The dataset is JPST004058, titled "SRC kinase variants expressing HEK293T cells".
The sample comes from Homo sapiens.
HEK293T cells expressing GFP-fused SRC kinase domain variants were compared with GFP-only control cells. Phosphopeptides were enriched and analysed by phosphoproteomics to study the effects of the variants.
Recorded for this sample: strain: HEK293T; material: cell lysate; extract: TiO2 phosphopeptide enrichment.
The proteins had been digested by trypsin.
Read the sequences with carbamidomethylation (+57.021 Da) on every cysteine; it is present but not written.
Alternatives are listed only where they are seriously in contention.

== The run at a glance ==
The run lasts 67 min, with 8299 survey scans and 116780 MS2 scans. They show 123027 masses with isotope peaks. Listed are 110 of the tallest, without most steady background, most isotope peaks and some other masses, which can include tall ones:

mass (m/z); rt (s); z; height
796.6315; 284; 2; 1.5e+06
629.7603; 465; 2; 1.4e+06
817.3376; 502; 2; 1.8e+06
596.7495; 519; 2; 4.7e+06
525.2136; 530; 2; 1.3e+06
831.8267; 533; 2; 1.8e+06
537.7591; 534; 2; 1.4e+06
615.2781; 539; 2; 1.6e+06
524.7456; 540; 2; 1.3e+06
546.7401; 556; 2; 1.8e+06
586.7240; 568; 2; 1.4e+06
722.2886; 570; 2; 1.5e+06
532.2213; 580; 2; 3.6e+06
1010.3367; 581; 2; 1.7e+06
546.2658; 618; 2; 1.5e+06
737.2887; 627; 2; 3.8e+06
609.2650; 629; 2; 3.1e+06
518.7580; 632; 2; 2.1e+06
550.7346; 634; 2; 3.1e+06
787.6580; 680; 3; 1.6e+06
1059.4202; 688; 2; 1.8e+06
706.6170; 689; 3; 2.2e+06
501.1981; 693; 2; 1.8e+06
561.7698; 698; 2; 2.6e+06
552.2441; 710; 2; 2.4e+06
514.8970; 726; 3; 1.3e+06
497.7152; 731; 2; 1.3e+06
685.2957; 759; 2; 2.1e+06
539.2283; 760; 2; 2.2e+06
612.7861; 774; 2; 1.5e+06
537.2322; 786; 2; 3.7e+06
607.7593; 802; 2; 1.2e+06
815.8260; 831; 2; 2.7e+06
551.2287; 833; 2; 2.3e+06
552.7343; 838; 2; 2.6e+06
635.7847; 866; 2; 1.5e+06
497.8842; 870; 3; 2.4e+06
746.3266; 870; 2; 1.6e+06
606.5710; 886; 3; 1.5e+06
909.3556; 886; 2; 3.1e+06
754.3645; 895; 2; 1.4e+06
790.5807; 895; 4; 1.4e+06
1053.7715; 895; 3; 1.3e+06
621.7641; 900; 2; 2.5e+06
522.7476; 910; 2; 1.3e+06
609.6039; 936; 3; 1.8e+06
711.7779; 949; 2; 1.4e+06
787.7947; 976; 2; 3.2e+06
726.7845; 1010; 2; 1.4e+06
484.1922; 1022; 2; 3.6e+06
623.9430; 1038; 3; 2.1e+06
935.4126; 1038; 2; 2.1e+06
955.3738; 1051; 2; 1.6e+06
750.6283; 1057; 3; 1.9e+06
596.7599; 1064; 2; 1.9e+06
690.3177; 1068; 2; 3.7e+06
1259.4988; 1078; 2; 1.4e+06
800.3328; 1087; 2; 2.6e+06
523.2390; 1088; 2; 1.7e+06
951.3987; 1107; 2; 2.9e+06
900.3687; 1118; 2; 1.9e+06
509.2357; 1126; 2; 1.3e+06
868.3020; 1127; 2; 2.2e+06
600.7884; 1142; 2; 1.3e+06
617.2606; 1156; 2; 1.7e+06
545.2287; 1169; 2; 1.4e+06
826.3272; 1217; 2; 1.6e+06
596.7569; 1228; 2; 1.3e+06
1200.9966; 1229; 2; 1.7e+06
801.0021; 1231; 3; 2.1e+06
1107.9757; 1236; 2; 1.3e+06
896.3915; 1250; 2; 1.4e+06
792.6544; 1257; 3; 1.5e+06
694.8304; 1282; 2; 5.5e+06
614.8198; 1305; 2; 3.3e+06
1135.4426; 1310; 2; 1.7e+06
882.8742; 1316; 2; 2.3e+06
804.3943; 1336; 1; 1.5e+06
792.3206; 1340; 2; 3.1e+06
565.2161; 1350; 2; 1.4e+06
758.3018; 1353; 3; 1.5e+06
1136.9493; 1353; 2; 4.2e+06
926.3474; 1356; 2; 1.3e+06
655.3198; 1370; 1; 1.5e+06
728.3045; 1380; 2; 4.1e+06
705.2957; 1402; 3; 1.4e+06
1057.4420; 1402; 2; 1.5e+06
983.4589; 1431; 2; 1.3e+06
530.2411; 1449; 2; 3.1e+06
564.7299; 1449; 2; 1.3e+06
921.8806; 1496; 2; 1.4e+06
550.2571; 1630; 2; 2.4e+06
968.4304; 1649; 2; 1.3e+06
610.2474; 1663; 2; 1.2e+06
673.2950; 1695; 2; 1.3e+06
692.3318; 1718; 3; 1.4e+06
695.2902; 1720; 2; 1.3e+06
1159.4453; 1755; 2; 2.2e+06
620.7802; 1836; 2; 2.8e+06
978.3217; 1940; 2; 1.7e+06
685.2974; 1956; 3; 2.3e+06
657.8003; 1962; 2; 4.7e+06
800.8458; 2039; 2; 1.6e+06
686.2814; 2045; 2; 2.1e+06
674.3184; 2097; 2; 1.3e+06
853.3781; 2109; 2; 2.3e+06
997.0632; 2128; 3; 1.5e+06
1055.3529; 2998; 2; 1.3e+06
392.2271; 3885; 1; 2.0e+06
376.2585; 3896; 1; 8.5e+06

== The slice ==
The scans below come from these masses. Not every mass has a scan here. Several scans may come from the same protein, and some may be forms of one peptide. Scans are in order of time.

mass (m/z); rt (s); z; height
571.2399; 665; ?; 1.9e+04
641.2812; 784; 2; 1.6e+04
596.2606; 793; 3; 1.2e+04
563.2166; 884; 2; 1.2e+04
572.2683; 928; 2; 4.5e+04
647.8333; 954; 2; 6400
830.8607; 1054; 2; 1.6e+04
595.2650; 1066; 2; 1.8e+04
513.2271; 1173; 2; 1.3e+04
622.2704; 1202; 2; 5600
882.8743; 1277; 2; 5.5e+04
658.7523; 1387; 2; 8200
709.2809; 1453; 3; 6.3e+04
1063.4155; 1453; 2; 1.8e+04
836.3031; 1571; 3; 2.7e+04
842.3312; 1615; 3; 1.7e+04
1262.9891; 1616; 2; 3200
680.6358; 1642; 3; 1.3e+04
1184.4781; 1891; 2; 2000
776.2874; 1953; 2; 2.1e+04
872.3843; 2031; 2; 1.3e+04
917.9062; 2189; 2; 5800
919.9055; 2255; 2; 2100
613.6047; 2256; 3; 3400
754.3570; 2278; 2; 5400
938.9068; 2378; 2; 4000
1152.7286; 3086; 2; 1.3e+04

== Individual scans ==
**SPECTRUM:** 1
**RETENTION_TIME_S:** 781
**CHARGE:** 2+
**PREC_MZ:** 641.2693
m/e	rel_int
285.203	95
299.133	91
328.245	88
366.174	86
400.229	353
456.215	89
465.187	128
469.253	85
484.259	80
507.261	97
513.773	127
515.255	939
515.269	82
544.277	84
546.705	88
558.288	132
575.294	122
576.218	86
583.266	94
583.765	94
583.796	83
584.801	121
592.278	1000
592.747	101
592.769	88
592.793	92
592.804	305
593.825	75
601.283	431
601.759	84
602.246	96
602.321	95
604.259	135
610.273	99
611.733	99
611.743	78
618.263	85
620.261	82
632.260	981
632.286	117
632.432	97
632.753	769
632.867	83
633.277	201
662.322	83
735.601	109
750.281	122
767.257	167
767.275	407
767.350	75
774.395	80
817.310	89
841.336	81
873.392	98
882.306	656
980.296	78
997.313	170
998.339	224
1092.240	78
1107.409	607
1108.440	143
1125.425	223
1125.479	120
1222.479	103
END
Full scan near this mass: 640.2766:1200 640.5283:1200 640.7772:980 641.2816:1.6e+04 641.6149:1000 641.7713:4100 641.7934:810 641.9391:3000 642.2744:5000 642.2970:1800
Peak identities: y5 = 767.275 | y6 = 882.306 | y8 = 1125.425 | b2 = 285.203 | b3 = 400.229 | b4 = 515.255 | b8 = 1107.409 | y7-NH3 = 980.296 | precursor-H3PO4 2+ = 592.278 | precursor-H2O 2+ = 632.260 | precursor-NH3 2+ = 632.753
Sequence: RKDDSY[Phospho]FDR
Assignment confidence: 98%

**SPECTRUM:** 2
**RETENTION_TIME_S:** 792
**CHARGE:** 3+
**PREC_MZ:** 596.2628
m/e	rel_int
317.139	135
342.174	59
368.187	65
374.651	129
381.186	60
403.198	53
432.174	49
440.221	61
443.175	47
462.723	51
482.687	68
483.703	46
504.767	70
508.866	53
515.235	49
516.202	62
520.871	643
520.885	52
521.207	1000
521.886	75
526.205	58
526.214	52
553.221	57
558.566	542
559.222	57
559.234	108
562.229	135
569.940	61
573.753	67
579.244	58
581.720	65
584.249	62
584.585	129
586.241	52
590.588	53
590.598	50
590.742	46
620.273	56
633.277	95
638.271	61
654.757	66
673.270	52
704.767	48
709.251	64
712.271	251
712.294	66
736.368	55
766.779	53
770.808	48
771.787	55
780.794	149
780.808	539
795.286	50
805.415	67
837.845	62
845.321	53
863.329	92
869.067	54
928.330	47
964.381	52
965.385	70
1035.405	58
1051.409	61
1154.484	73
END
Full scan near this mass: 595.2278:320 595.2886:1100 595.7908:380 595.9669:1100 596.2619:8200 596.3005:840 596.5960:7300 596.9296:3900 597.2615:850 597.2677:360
Peak identities: y4 = 633.277 | y4 2+ = 317.139 | y5 2+ = 374.651 | y6 = 863.329 | y6 2+ = 432.174 | y7 = 964.381 | y7 2+ = 482.687 | y8 = 1051.409 | y8 2+ = 526.205 | y10 2+ = 654.757 | y11 2+ = 712.271 | y12 2+ = 780.808 | y12 3+ = 520.871 | y13 3+ = 558.566 | b6 = 736.368 | b8 2+ = 462.723 | b10 = 1154.484 | y6-H2O = 845.321 | y9-NH3 2+ = 581.720 | y12-H2O 2+ = 771.787 | b7-H2O 2+ = 403.198 | precursor-NH3 3+ = 590.588 | y12 3+ isotope = 521.207
Sequence: LLHDEQSTDDSRY[Phospho]K
Assignment confidence: 99%

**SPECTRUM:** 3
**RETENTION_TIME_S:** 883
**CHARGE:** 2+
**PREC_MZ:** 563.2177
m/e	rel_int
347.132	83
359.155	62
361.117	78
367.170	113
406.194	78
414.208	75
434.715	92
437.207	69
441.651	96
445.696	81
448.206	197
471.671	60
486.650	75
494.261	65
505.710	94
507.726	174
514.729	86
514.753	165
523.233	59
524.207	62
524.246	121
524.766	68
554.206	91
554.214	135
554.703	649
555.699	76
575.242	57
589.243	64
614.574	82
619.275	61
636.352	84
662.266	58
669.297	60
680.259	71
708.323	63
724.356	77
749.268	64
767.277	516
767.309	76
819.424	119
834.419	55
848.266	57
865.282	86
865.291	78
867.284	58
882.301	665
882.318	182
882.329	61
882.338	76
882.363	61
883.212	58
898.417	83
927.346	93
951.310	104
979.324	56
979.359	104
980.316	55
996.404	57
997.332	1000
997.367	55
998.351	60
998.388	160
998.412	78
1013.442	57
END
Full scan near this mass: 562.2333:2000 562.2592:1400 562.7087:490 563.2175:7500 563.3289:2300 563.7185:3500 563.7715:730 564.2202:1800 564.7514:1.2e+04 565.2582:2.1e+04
Against scan 1, the neutral mass is about 156.10 Da lighter. Shared peaks include scan 1's y5 and y6. Shifted by that mass: scan 1's b4 to 359.155 (b3 here), b8 to 951.310 (b7 here).
Peak identities: y3 = 437.207 | y5 = 767.277 | y6 = 882.301 | y6 2+ = 441.651 | y7 = 997.332 | b3 = 359.155 | b7 = 951.310 | y5-H2O = 749.268 | y6-NH3 = 865.282 | y7-H2O = 979.324 | y7-NH3 = 980.316 | precursor-H2O 2+ = 554.214 | precursor-NH3 2+ = 554.703
Sequence: KDDSY[Phospho]FDR
Assignment confidence: 90%

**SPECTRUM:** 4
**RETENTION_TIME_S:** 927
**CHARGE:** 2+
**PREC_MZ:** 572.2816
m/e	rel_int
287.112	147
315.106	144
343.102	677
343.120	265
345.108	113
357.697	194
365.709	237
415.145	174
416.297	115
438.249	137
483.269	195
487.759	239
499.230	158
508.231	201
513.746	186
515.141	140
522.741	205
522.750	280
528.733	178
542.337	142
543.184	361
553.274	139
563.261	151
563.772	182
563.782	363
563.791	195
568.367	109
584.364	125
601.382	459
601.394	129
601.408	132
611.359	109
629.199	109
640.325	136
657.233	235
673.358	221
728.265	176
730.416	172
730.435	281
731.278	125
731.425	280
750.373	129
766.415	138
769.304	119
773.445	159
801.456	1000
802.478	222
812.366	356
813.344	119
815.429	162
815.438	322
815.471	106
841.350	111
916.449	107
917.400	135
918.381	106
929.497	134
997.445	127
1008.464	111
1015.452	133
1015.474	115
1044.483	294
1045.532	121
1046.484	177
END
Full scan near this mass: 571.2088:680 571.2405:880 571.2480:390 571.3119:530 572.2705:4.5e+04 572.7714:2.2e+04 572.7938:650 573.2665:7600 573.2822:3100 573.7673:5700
Peak identities: y3 = 416.297 | y5 = 601.382 | y6 = 730.416 | y6 2+ = 365.709 | y7 = 801.456 | y8 = 1044.483 | y8 2+ = 522.750 | b2 = 343.102 | b4 = 543.184 | b5 = 657.233 | b6 = 728.265 | b7 = 841.350 | b8 = 997.445 | b8 2+ = 499.230 | y8-H2O 2+ = 513.746 | a2 = 315.106 | precursor-NH3 2+ = 563.772
Sequence: VY[Phospho]AENAIRK
Assignment confidence: 99%

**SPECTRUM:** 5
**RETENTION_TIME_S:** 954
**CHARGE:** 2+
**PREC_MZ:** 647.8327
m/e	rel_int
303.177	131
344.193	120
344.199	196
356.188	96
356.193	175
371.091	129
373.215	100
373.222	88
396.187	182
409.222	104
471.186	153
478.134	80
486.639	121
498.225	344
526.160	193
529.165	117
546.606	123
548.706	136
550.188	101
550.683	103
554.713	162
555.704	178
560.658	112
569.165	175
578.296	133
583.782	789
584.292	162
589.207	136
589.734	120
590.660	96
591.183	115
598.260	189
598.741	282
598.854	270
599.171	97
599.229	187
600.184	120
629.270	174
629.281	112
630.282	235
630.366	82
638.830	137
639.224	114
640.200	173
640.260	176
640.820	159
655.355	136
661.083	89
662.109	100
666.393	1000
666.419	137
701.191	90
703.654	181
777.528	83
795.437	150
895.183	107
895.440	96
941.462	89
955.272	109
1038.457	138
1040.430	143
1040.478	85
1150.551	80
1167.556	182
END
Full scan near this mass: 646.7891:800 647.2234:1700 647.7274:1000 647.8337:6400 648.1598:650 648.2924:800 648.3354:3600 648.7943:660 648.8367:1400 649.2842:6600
Peak identities: y3 = 373.222 | y6 = 666.393 | y7 = 795.437 | y8 = 1038.457 | y9 2+ = 583.782 | b4 = 629.270 | y3-NH3 = 356.193 | precursor-H2O 2+ = 638.830
Sequence: KKY[Phospho]EPPVPTR
Assignment confidence: 99%

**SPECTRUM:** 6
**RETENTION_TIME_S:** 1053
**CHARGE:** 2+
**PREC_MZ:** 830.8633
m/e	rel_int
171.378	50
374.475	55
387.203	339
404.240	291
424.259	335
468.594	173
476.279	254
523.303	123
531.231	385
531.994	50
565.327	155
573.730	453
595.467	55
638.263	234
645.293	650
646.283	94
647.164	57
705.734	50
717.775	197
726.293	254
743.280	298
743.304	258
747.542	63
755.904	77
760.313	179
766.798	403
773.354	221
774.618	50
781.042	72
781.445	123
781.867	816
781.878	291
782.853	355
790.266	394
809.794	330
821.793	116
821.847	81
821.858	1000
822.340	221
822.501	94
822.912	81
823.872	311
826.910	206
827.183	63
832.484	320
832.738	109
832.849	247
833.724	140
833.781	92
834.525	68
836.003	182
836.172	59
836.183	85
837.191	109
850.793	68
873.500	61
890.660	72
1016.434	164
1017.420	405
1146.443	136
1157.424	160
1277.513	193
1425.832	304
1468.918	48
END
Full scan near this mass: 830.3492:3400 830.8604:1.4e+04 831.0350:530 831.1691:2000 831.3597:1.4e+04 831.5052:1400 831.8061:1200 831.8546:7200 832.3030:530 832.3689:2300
Peak identities: y4 = 645.293 | y5 = 760.313 | y7 = 1017.420 | y8 = 1146.443 | y8 2+ = 573.730 | y10 2+ = 717.775 | b3 = 387.203 | b6 = 773.354 | b8 = 1016.434 | y5-NH3 = 743.280 | precursor-H3PO4 2+ = 781.867 | precursor-H2O 2+ = 821.858 | precursor-NH3 2+ = 822.340
Sequence: ILCQEEQDAY[Phospho]RR
Assignment confidence: 99%

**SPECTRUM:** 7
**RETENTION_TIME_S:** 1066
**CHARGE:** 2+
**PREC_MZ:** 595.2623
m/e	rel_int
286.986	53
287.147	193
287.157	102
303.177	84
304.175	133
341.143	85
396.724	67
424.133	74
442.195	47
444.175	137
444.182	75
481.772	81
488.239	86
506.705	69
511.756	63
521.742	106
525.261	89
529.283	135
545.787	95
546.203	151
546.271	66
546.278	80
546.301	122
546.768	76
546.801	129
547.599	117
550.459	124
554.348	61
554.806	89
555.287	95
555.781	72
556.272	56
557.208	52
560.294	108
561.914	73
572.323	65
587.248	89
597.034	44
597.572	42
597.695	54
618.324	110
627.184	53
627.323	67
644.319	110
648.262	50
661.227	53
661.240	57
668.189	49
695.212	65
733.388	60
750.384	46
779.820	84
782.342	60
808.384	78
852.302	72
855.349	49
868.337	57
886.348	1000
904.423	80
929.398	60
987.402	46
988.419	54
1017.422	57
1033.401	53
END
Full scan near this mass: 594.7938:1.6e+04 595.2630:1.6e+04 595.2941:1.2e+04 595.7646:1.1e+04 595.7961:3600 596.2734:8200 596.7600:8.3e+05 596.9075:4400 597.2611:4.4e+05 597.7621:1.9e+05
Peak identities: y2 = 303.177 | y3 = 546.203 | y4 = 661.240 | y6 = 886.348 | b2 = 304.175 | b4 = 529.283 | b5 = 644.319 | b6 2+ = 444.175 | y6-H2O = 868.337 | b2-NH3 = 287.147 | precursor-H3PO4 2+ = 546.271 | int. PQD = 341.143
Sequence: FRPQDY[Phospho]QR
Assignment confidence: 98%

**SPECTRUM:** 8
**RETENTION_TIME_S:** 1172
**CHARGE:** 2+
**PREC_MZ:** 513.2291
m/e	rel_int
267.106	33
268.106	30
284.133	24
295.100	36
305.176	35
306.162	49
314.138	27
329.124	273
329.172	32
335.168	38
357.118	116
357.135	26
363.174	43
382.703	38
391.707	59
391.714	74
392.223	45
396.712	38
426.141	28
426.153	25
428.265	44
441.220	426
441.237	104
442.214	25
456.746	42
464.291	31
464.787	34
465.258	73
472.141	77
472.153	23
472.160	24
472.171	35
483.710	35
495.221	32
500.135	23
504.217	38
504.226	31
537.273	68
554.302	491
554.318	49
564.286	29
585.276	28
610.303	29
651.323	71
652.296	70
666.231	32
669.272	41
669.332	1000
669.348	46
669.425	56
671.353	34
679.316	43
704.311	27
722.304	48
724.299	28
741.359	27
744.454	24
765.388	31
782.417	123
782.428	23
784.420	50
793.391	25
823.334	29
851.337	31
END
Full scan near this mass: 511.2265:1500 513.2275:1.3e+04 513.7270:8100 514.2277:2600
Peak identities: y3 = 441.220 | y4 = 554.302 | y5 = 669.332 | y5 2+ = 335.168 | y6 = 782.417 | y6 2+ = 391.714 | b2 = 357.118 | b3 = 472.153 | b5 = 722.304 | b6 = 851.337 | y4-NH3 = 537.273 | y5-H2O = 651.323 | y5-NH3 = 652.296 | y6-NH3 = 765.388 | y6-H2O 2+ = 382.703 | a2 = 329.124 | a6 = 823.334 | precursor-H2O 2+ = 504.217 | int. DIHE = 495.221
Sequence: Y[Phospho]LDIHER
Assignment confidence: 99%

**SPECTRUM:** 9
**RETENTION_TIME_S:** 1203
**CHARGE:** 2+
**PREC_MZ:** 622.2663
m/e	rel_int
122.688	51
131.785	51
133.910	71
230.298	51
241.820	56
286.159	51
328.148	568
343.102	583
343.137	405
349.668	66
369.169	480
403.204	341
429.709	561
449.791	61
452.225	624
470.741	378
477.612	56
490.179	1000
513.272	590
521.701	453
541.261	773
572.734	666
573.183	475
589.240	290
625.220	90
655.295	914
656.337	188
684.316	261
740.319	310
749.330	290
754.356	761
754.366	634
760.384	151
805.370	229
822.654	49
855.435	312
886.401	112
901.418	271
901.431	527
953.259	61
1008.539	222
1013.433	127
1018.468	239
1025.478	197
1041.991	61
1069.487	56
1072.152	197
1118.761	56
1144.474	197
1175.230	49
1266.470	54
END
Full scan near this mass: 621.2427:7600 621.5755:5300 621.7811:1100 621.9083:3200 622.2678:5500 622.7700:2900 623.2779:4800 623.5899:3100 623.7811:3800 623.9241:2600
Peak identities: y3 = 403.204 | y5 = 655.295 | y5 2+ = 328.148 | y6 = 754.356 | y7 = 901.431 | y8 = 1144.474 | y8 2+ = 572.734 | b2 = 343.102 | b3 = 490.179 | b4 = 589.240 | y6-NH3 2+ = 369.169
Sequence: VY[Phospho]FVDHNNR
Assignment confidence: 99%

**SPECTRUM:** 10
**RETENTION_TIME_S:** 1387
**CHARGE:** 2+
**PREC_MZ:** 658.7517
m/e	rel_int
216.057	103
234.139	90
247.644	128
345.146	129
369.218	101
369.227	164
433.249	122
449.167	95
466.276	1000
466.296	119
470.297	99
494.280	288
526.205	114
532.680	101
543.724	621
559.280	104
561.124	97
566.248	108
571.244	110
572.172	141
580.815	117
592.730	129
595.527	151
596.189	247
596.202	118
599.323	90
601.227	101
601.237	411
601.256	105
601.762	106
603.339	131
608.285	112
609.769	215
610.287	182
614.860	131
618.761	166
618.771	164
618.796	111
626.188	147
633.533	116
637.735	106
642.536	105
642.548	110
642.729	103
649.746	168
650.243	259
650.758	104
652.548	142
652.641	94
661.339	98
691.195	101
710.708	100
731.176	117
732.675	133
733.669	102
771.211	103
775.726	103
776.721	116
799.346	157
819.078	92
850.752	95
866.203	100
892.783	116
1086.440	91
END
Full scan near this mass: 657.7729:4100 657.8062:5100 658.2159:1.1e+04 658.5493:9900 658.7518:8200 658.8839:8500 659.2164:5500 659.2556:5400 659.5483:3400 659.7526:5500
Peak identities: y3 = 494.280 | y7 = 1086.440 | y7 2+ = 543.724 | y8 2+ = 601.237 | b4 = 561.124 | precursor-H2O 2+ = 649.746 | precursor-NH3 2+ = 650.243
Sequence: DDSY[Phospho]FDRYR
Assignment confidence: 95%

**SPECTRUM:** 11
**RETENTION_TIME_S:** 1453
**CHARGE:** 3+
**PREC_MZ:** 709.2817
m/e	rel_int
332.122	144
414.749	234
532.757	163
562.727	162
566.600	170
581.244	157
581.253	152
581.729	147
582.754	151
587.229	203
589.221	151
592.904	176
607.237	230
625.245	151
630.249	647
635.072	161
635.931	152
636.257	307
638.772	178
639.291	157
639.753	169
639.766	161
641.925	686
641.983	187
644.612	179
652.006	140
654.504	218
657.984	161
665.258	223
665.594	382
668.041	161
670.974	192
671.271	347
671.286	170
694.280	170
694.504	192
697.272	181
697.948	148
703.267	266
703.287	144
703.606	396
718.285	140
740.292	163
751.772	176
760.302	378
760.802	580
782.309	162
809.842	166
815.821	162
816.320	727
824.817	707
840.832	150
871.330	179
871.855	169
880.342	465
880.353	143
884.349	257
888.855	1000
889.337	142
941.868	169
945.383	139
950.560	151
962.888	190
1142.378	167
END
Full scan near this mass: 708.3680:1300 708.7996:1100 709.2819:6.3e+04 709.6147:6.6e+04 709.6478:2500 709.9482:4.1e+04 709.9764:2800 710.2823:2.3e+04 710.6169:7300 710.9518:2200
Peak identities: y8 2+ = 581.244 | y10 2+ = 703.287 | y11 2+ = 760.302 | y12 2+ = 824.817 | y13 2+ = 888.855 | y13 3+ = 592.904 | y14 3+ = 641.925 | b5 = 607.237 | y9-NH3 2+ = 630.249 | y10-H2O 2+ = 694.280 | y12-H2O 2+ = 815.821 | y12-NH3 2+ = 816.320 | y13-NH3 2+ = 880.342 | b3-H2O = 332.122 | b5-H2O = 589.221 | precursor-H2O 3+ = 703.267 | precursor-NH3 3+ = 703.606 | y11 2+ isotope = 760.802
Sequence: DSFQENEDGY[Phospho]RWQDTR
Assignment confidence: 90%

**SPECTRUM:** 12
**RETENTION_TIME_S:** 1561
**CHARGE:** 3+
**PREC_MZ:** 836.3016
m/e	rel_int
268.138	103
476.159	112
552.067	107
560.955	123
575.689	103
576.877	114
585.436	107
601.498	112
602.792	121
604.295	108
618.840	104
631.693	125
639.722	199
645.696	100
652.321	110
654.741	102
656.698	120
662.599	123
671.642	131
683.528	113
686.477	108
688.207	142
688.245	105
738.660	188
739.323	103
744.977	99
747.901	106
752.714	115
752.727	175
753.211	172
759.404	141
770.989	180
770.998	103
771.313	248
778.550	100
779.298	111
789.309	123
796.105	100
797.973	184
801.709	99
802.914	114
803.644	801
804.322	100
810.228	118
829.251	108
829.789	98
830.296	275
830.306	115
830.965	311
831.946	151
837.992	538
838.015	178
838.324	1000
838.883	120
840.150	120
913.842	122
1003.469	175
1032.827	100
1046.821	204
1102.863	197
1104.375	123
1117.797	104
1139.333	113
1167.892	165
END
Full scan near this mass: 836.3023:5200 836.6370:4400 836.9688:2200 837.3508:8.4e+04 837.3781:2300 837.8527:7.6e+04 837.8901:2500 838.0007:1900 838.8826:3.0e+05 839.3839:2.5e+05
Peak identities: y6 = 759.404 | y8 = 1003.469 | y12 2+ = 779.298 | b10 2+ = 688.207 | b11 2+ = 752.714 | b12 2+ = 810.228 | b17 2+ = 1102.863 | b12-NH3 2+ = 801.709 | precursor-H3PO4 3+ = 803.644 | precursor-H2O 3+ = 830.296 | b11 2+ isotope = 753.211
Sequence: RKTS[Phospho]S[Phospho]DDES[Phospho]EEDEDDLLQR
Assignment confidence: 20%
Next best: RKT[Phospho]SS[Phospho]DDES[Phospho]EEDEDDLLQR (5%); RKT[Phospho]S[Phospho]SDDES[Phospho]EEDEDDLLQR (5%); RKT[Phospho]S[Phospho]S[Phospho]DDESEEDEDDLLQR (5%); anything else (65%)
Same sequence; the site is what is uncertain.

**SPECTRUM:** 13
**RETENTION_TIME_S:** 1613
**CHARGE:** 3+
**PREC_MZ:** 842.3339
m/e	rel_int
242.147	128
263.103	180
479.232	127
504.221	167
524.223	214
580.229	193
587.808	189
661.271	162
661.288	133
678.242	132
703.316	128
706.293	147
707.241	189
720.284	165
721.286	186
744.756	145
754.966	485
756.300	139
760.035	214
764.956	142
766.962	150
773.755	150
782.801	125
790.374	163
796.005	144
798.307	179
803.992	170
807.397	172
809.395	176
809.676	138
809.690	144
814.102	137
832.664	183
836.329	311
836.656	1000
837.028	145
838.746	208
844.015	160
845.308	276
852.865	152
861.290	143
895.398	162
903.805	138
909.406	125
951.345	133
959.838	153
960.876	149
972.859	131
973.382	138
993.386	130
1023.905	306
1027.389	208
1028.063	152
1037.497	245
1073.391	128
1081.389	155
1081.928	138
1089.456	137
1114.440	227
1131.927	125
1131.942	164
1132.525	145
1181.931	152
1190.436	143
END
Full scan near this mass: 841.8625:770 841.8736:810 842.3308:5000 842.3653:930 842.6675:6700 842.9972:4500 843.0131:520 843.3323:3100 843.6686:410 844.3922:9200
Peak identities: y4 = 479.232 | y7 = 807.397 | y9 = 1037.497 | y14 2+ = 973.382 | y15 2+ = 1023.905 | y17 2+ = 1131.942 | y17 3+ = 754.966 | y18 3+ = 803.992 | b2 = 263.103 | b5 = 580.229 | b10 2+ = 744.756 | b14 2+ = 959.838 | y7-NH3 = 790.374 | b14-NH3 2+ = 951.345 | precursor-H3PO4 3+ = 809.676 | precursor-H2O 3+ = 836.329 | precursor-NH3 3+ = 836.656
Sequence: DFSETY[Phospho]ERY[Phospho]HTESLQNMSK
Assignment confidence: 90%

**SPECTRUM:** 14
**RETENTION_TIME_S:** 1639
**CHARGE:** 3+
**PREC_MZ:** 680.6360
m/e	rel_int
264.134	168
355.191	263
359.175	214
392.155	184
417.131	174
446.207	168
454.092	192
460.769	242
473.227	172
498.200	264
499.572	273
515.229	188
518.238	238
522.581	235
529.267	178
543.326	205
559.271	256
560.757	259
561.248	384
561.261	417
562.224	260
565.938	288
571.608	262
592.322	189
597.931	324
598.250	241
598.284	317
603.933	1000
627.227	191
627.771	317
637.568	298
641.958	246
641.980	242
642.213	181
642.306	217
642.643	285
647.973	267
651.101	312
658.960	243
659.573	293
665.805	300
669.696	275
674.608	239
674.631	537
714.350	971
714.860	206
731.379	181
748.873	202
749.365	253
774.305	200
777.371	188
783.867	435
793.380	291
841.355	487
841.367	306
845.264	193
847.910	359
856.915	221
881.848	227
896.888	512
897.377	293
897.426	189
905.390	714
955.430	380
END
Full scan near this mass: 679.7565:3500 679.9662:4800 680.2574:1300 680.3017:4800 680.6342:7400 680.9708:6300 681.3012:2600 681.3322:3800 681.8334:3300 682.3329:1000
Peak identities: y9 2+ = 560.757 | y12 2+ = 714.350 | y14 2+ = 841.367 | y14 3+ = 561.248 | y15 2+ = 905.390 | y15 3+ = 603.933 | b3 = 359.175 | b4 = 446.207 | y15-NH3 2+ = 896.888 | b5-H3PO4 = 515.229 | precursor-H3PO4 3+ = 647.973 | precursor-H2O 3+ = 674.631
Sequence: MVQSS[Phospho]PPISGEDNKWER
Assignment confidence: 90%

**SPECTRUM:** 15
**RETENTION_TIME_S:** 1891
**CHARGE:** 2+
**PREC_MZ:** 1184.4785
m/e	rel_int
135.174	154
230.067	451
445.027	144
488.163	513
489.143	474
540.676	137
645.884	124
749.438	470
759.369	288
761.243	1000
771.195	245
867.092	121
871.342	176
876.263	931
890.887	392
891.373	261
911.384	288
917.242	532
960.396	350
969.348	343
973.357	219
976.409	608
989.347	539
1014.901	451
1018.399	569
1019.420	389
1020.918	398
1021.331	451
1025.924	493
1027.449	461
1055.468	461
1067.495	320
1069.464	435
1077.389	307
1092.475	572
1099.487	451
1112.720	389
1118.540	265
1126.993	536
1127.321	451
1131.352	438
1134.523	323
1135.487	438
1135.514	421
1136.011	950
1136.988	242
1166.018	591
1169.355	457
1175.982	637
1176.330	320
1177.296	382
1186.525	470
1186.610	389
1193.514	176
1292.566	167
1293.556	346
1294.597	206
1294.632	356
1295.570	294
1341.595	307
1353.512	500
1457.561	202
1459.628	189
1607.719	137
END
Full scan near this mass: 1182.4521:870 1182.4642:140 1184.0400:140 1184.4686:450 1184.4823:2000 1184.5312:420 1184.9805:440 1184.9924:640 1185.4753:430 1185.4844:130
Peak identities: y9 = 911.384 | y13 = 1292.566 | y16 = 1607.719 | y19 2+ = 1025.924 | b6 = 761.243 | b7 = 876.263 | b8 = 989.347 | b13 = 1457.561 | y20-H3PO4 2+ = 1027.449 | b8-H3PO4 = 891.373 | precursor-H3PO4 2+ = 1135.487 | precursor-NH3 2+ = 1175.982
Sequence: DTTS[Phospho]FEDISPQGVSDDSSTGSR
Assignment confidence: 65%
Next best: DTT[Phospho]SFEDISPQGVSDDSSTGSR (20%); DT[Phospho]TSFEDISPQGVSDDSSTGSR (5%)
Same sequence; the site is what is uncertain.

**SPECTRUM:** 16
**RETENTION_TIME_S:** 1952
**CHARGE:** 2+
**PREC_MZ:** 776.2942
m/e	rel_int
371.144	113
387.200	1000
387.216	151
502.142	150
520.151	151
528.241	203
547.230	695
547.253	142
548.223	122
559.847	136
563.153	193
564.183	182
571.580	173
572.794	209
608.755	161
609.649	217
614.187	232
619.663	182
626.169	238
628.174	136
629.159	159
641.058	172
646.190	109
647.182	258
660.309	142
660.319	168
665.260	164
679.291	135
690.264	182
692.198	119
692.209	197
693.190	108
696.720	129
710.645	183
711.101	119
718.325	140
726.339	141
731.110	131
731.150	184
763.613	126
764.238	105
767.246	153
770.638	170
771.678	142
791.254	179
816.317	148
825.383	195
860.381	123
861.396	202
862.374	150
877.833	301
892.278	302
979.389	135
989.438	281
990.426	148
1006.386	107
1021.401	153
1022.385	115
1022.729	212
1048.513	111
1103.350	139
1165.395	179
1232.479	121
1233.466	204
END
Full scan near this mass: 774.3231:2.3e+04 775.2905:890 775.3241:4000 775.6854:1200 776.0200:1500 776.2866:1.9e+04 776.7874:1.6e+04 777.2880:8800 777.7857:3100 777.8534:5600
Peak identities: y3 = 387.200 | y4 = 547.230 | y5 = 660.309 | y8 = 989.438 | y9 = 1232.479 | b4 = 563.153 | b5 = 692.198 | b7 = 892.278 | b9 = 1165.395 | int. FY[Phospho]E-H2O = 502.142 | int. FY[Phospho]E = 520.151
Sequence: DGFY[Phospho]EAELCPDR
Assignment confidence: 99%

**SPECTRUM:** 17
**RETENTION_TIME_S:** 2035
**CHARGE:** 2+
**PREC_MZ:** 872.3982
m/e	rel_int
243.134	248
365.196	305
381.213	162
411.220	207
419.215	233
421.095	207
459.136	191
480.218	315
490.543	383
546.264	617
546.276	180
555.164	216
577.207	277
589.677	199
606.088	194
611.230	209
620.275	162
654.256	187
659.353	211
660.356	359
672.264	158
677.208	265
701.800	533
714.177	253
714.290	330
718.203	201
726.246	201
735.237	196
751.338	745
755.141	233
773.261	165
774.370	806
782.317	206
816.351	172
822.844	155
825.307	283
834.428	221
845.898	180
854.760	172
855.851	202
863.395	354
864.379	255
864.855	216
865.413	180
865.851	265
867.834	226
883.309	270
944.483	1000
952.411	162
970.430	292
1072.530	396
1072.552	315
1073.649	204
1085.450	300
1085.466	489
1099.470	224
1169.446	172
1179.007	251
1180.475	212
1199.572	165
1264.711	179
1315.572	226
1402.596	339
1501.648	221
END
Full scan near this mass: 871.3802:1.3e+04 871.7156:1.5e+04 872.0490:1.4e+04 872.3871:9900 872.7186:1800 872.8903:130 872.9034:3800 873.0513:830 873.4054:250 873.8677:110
Peak identities: y4 = 546.264 | y5 = 659.353 | y6 = 774.370 | y8 = 944.483 | y9 = 1072.530 | y10 = 1315.572 | y11 = 1402.596 | y11 2+ = 701.800 | y12 = 1501.648 | y12 2+ = 751.338 | b2 = 243.134 | b5 = 672.264 | b8 = 970.430 | b9 = 1085.450 | b4-H2O = 411.220 | b5-H2O = 654.256 | b6-H2O = 782.317 | b8-H2O = 952.411 | precursor-H2O 2+ = 863.395
Sequence: LEVSY[Phospho]QGLDIENQR
Assignment confidence: 99%

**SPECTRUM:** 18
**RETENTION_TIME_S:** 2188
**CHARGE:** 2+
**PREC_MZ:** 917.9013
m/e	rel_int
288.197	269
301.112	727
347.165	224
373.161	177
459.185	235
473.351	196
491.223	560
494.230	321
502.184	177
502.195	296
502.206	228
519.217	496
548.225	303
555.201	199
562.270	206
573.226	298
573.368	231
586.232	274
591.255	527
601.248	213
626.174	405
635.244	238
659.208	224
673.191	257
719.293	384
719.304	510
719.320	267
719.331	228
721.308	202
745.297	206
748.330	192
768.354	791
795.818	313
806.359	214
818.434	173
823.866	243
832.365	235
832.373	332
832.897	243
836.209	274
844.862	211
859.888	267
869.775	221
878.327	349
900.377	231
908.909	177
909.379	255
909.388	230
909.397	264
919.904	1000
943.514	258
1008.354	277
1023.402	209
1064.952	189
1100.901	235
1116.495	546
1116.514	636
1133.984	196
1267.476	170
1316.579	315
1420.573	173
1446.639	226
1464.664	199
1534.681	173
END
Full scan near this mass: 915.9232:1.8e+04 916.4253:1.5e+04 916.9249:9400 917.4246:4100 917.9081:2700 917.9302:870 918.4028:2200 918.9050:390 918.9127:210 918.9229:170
Peak identities: y5 = 573.368 | y9 = 1116.495 | y11 = 1316.579 | y13 = 1534.681 | y14 2+ = 832.373 | b3 = 301.112 | b5 = 519.217 | b7 = 719.293 | b5-NH3 = 502.195 | b6-NH3 = 573.226 | a5 = 491.223 | precursor-NH3 2+ = 909.388
Sequence: GNEAFAEGNY[Phospho]ETAILR
Assignment confidence: 90%

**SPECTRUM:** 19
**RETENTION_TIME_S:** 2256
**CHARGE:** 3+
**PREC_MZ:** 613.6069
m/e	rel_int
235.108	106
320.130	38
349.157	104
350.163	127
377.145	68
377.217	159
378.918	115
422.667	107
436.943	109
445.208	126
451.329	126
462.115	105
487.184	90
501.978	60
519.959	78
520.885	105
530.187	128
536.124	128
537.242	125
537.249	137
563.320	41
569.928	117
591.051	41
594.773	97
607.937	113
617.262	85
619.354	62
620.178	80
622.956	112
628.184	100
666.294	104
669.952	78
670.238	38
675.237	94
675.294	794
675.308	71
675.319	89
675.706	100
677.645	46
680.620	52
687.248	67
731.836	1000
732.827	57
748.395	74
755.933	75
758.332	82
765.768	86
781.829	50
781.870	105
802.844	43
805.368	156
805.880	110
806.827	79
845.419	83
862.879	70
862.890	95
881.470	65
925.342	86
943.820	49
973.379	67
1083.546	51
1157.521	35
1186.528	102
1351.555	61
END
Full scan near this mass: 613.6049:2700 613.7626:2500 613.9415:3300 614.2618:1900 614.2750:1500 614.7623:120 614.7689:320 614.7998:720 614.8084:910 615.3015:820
Peak identities: y3 = 377.217 | y5 = 619.354 | y6 = 748.395 | y10 2+ = 675.294 | y11 2+ = 731.836 | y12 2+ = 805.368 | y12 3+ = 537.249 | y13 2+ = 862.879 | b4 = 377.145 | y10-H2O 2+ = 666.294 | precursor-NH3 3+ = 607.937
Sequence: GGDFLY[Phospho]SDREIEVMK
Assignment confidence: 98%

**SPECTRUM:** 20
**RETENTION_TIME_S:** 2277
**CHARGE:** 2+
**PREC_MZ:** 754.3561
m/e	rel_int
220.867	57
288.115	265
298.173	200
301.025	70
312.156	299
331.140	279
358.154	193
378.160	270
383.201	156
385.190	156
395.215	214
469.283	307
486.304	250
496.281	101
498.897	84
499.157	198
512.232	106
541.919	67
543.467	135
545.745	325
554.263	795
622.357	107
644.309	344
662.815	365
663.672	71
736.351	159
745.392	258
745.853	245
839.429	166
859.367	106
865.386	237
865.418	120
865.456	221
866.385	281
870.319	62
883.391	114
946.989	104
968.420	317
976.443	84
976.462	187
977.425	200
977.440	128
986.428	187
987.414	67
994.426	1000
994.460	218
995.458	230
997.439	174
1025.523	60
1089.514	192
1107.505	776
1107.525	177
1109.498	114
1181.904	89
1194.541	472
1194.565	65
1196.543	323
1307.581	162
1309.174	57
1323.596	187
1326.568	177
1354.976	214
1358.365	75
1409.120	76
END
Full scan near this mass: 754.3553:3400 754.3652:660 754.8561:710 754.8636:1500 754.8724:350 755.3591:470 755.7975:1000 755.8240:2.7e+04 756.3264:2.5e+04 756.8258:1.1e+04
Peak identities: y5 = 622.357 | y6 = 865.386 | y7 = 994.426 | y8 = 1107.505 | y8 2+ = 554.263 | y9 = 1194.541 | y10 = 1323.596 | y8-H2O = 1089.514 | y8-NH3 2+ = 545.745 | b5-H2O = 496.281 | b10-H2O = 1196.543 | precursor-NH3 2+ = 745.853
Sequence: ALESIEY[Phospho]VQTFK
Assignment confidence: 99%

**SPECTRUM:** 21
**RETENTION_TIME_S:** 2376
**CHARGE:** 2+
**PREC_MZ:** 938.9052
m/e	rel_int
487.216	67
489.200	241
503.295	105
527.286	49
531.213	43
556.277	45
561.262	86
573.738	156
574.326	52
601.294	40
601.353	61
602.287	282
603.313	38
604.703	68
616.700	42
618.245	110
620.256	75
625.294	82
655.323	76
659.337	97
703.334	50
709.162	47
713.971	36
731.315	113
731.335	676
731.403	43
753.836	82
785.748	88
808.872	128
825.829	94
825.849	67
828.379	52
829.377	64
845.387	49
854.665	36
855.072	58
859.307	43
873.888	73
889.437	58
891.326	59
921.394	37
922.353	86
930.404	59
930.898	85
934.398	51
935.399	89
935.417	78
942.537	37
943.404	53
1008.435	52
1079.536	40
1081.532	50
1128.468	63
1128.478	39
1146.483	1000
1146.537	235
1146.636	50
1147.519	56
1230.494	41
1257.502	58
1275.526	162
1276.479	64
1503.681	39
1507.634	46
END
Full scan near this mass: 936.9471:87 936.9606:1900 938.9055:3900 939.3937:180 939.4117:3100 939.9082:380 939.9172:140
Peak identities: y5 = 503.295 | y8 = 934.398 | y10 = 1146.483 | y10 2+ = 573.738 | y11 = 1275.526 | y14 2+ = 808.872 | b4 = 489.200 | b5 = 602.287 | b6 = 731.335 | b7 = 828.379 | b8 = 943.404 | y10-H2O = 1128.468 | y11-H2O = 1257.502 | a6 = 703.334 | precursor-NH3 2+ = 930.404 | precursor-NH3 2+ isotope = 930.898
Sequence: MELDLEPDTSY[Phospho]GGTLR
Assignment confidence: 80%
Next best: MELDLEPDTS[Phospho]YGGTLR (5%); anything else (15%)
Same sequence; the site is what is uncertain.

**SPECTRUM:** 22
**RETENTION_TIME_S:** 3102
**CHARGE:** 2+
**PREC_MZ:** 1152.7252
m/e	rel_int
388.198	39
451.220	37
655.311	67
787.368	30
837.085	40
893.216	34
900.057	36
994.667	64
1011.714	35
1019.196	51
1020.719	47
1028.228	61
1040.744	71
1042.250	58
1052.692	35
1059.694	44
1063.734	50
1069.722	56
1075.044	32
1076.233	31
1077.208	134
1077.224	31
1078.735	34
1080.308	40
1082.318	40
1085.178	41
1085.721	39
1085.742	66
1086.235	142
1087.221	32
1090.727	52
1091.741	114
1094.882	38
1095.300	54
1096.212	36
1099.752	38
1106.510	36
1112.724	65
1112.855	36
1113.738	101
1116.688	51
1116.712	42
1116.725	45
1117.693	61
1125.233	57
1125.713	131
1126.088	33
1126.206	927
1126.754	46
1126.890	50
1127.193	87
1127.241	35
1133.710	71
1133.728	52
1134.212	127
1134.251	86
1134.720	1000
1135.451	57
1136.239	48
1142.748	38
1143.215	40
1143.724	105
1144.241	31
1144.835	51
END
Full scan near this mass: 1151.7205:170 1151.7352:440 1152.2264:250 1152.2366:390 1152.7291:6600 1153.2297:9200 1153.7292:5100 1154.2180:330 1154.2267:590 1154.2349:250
Peak identities: nothing assigned
Sequence: unknown

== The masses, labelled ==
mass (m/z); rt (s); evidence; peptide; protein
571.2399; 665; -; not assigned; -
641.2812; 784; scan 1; RKDDSY[Phospho]FDR; NCOA5
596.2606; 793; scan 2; LLHDEQSTDDSRY[Phospho]K; CCDC88A
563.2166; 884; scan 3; KDDSY[Phospho]FDR; NCOA5
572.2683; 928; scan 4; VY[Phospho]AENAIRK; CHMP1A
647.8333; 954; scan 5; KKY[Phospho]EPPVPTR; PSMC1
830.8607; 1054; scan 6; ILCQEEQDAY[Phospho]RR; BRCC3
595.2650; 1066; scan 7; FRPQDY[Phospho]QR; THTPA
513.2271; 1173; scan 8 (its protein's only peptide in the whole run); Y[Phospho]LDIHER; TIMM10 (rests on one peptide)
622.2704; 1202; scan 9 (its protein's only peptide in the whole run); VY[Phospho]FVDHNNR; SMURF2 (rests on one peptide)
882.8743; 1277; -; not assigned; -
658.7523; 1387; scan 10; DDSY[Phospho]FDRYR; NCOA5
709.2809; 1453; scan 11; DSFQENEDGY[Phospho]RWQDTR; TUT7
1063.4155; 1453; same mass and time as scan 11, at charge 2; DSFQENEDGY[Phospho]RWQDTR; TUT7
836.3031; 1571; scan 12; RKTS[Phospho]S[Phospho]DDES[Phospho]EEDEDDLLQR (only a guess); UTP18, if the peptide is right
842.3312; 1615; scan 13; DFSETY[Phospho]ERY[Phospho]HTESLQNMSK; HEXIM1
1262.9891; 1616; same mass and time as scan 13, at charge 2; DFSETY[Phospho]ERY[Phospho]HTESLQNMSK; HEXIM1
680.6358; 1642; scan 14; MVQSS[Phospho]PPISGEDNKWER; CCDC88A
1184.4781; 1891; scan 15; DTTS[Phospho]FEDISPQGVSDDSSTGSR (site uncertain); CCDC88A
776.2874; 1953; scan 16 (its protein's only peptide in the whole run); DGFY[Phospho]EAELCPDR; RELA (rests on one peptide)
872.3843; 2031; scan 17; LEVSY[Phospho]QGLDIENQR; CCDC88A
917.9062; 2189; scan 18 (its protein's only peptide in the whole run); GNEAFAEGNY[Phospho]ETAILR; TTC12 (rests on one peptide)
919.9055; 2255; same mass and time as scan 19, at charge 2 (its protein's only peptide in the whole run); GGDFLY[Phospho]SDREIEVMK; CUTC (rests on one peptide)
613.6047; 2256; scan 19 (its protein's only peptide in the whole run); GGDFLY[Phospho]SDREIEVMK; CUTC (rests on one peptide)
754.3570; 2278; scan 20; ALESIEY[Phospho]VQTFK; PPP4R3B
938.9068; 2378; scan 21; MELDLEPDTSY[Phospho]GGTLR (site uncertain); PABIR2
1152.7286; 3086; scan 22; not assigned; -

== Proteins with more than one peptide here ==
- Scans 1, 3 and 10: 3 peptides of Nuclear receptor coactivator 5 (NCOA5, Q9HCD5). These scans cover residues 139-149 of its 579 residues.
- Scans 2, 14, 15 and 17: 4 peptides of Girdin (CCDC88A, Q3V6T2). These scans cover residues 754-767, 942-955, 1016-1032 and 1558-1579 of its 1871 residues.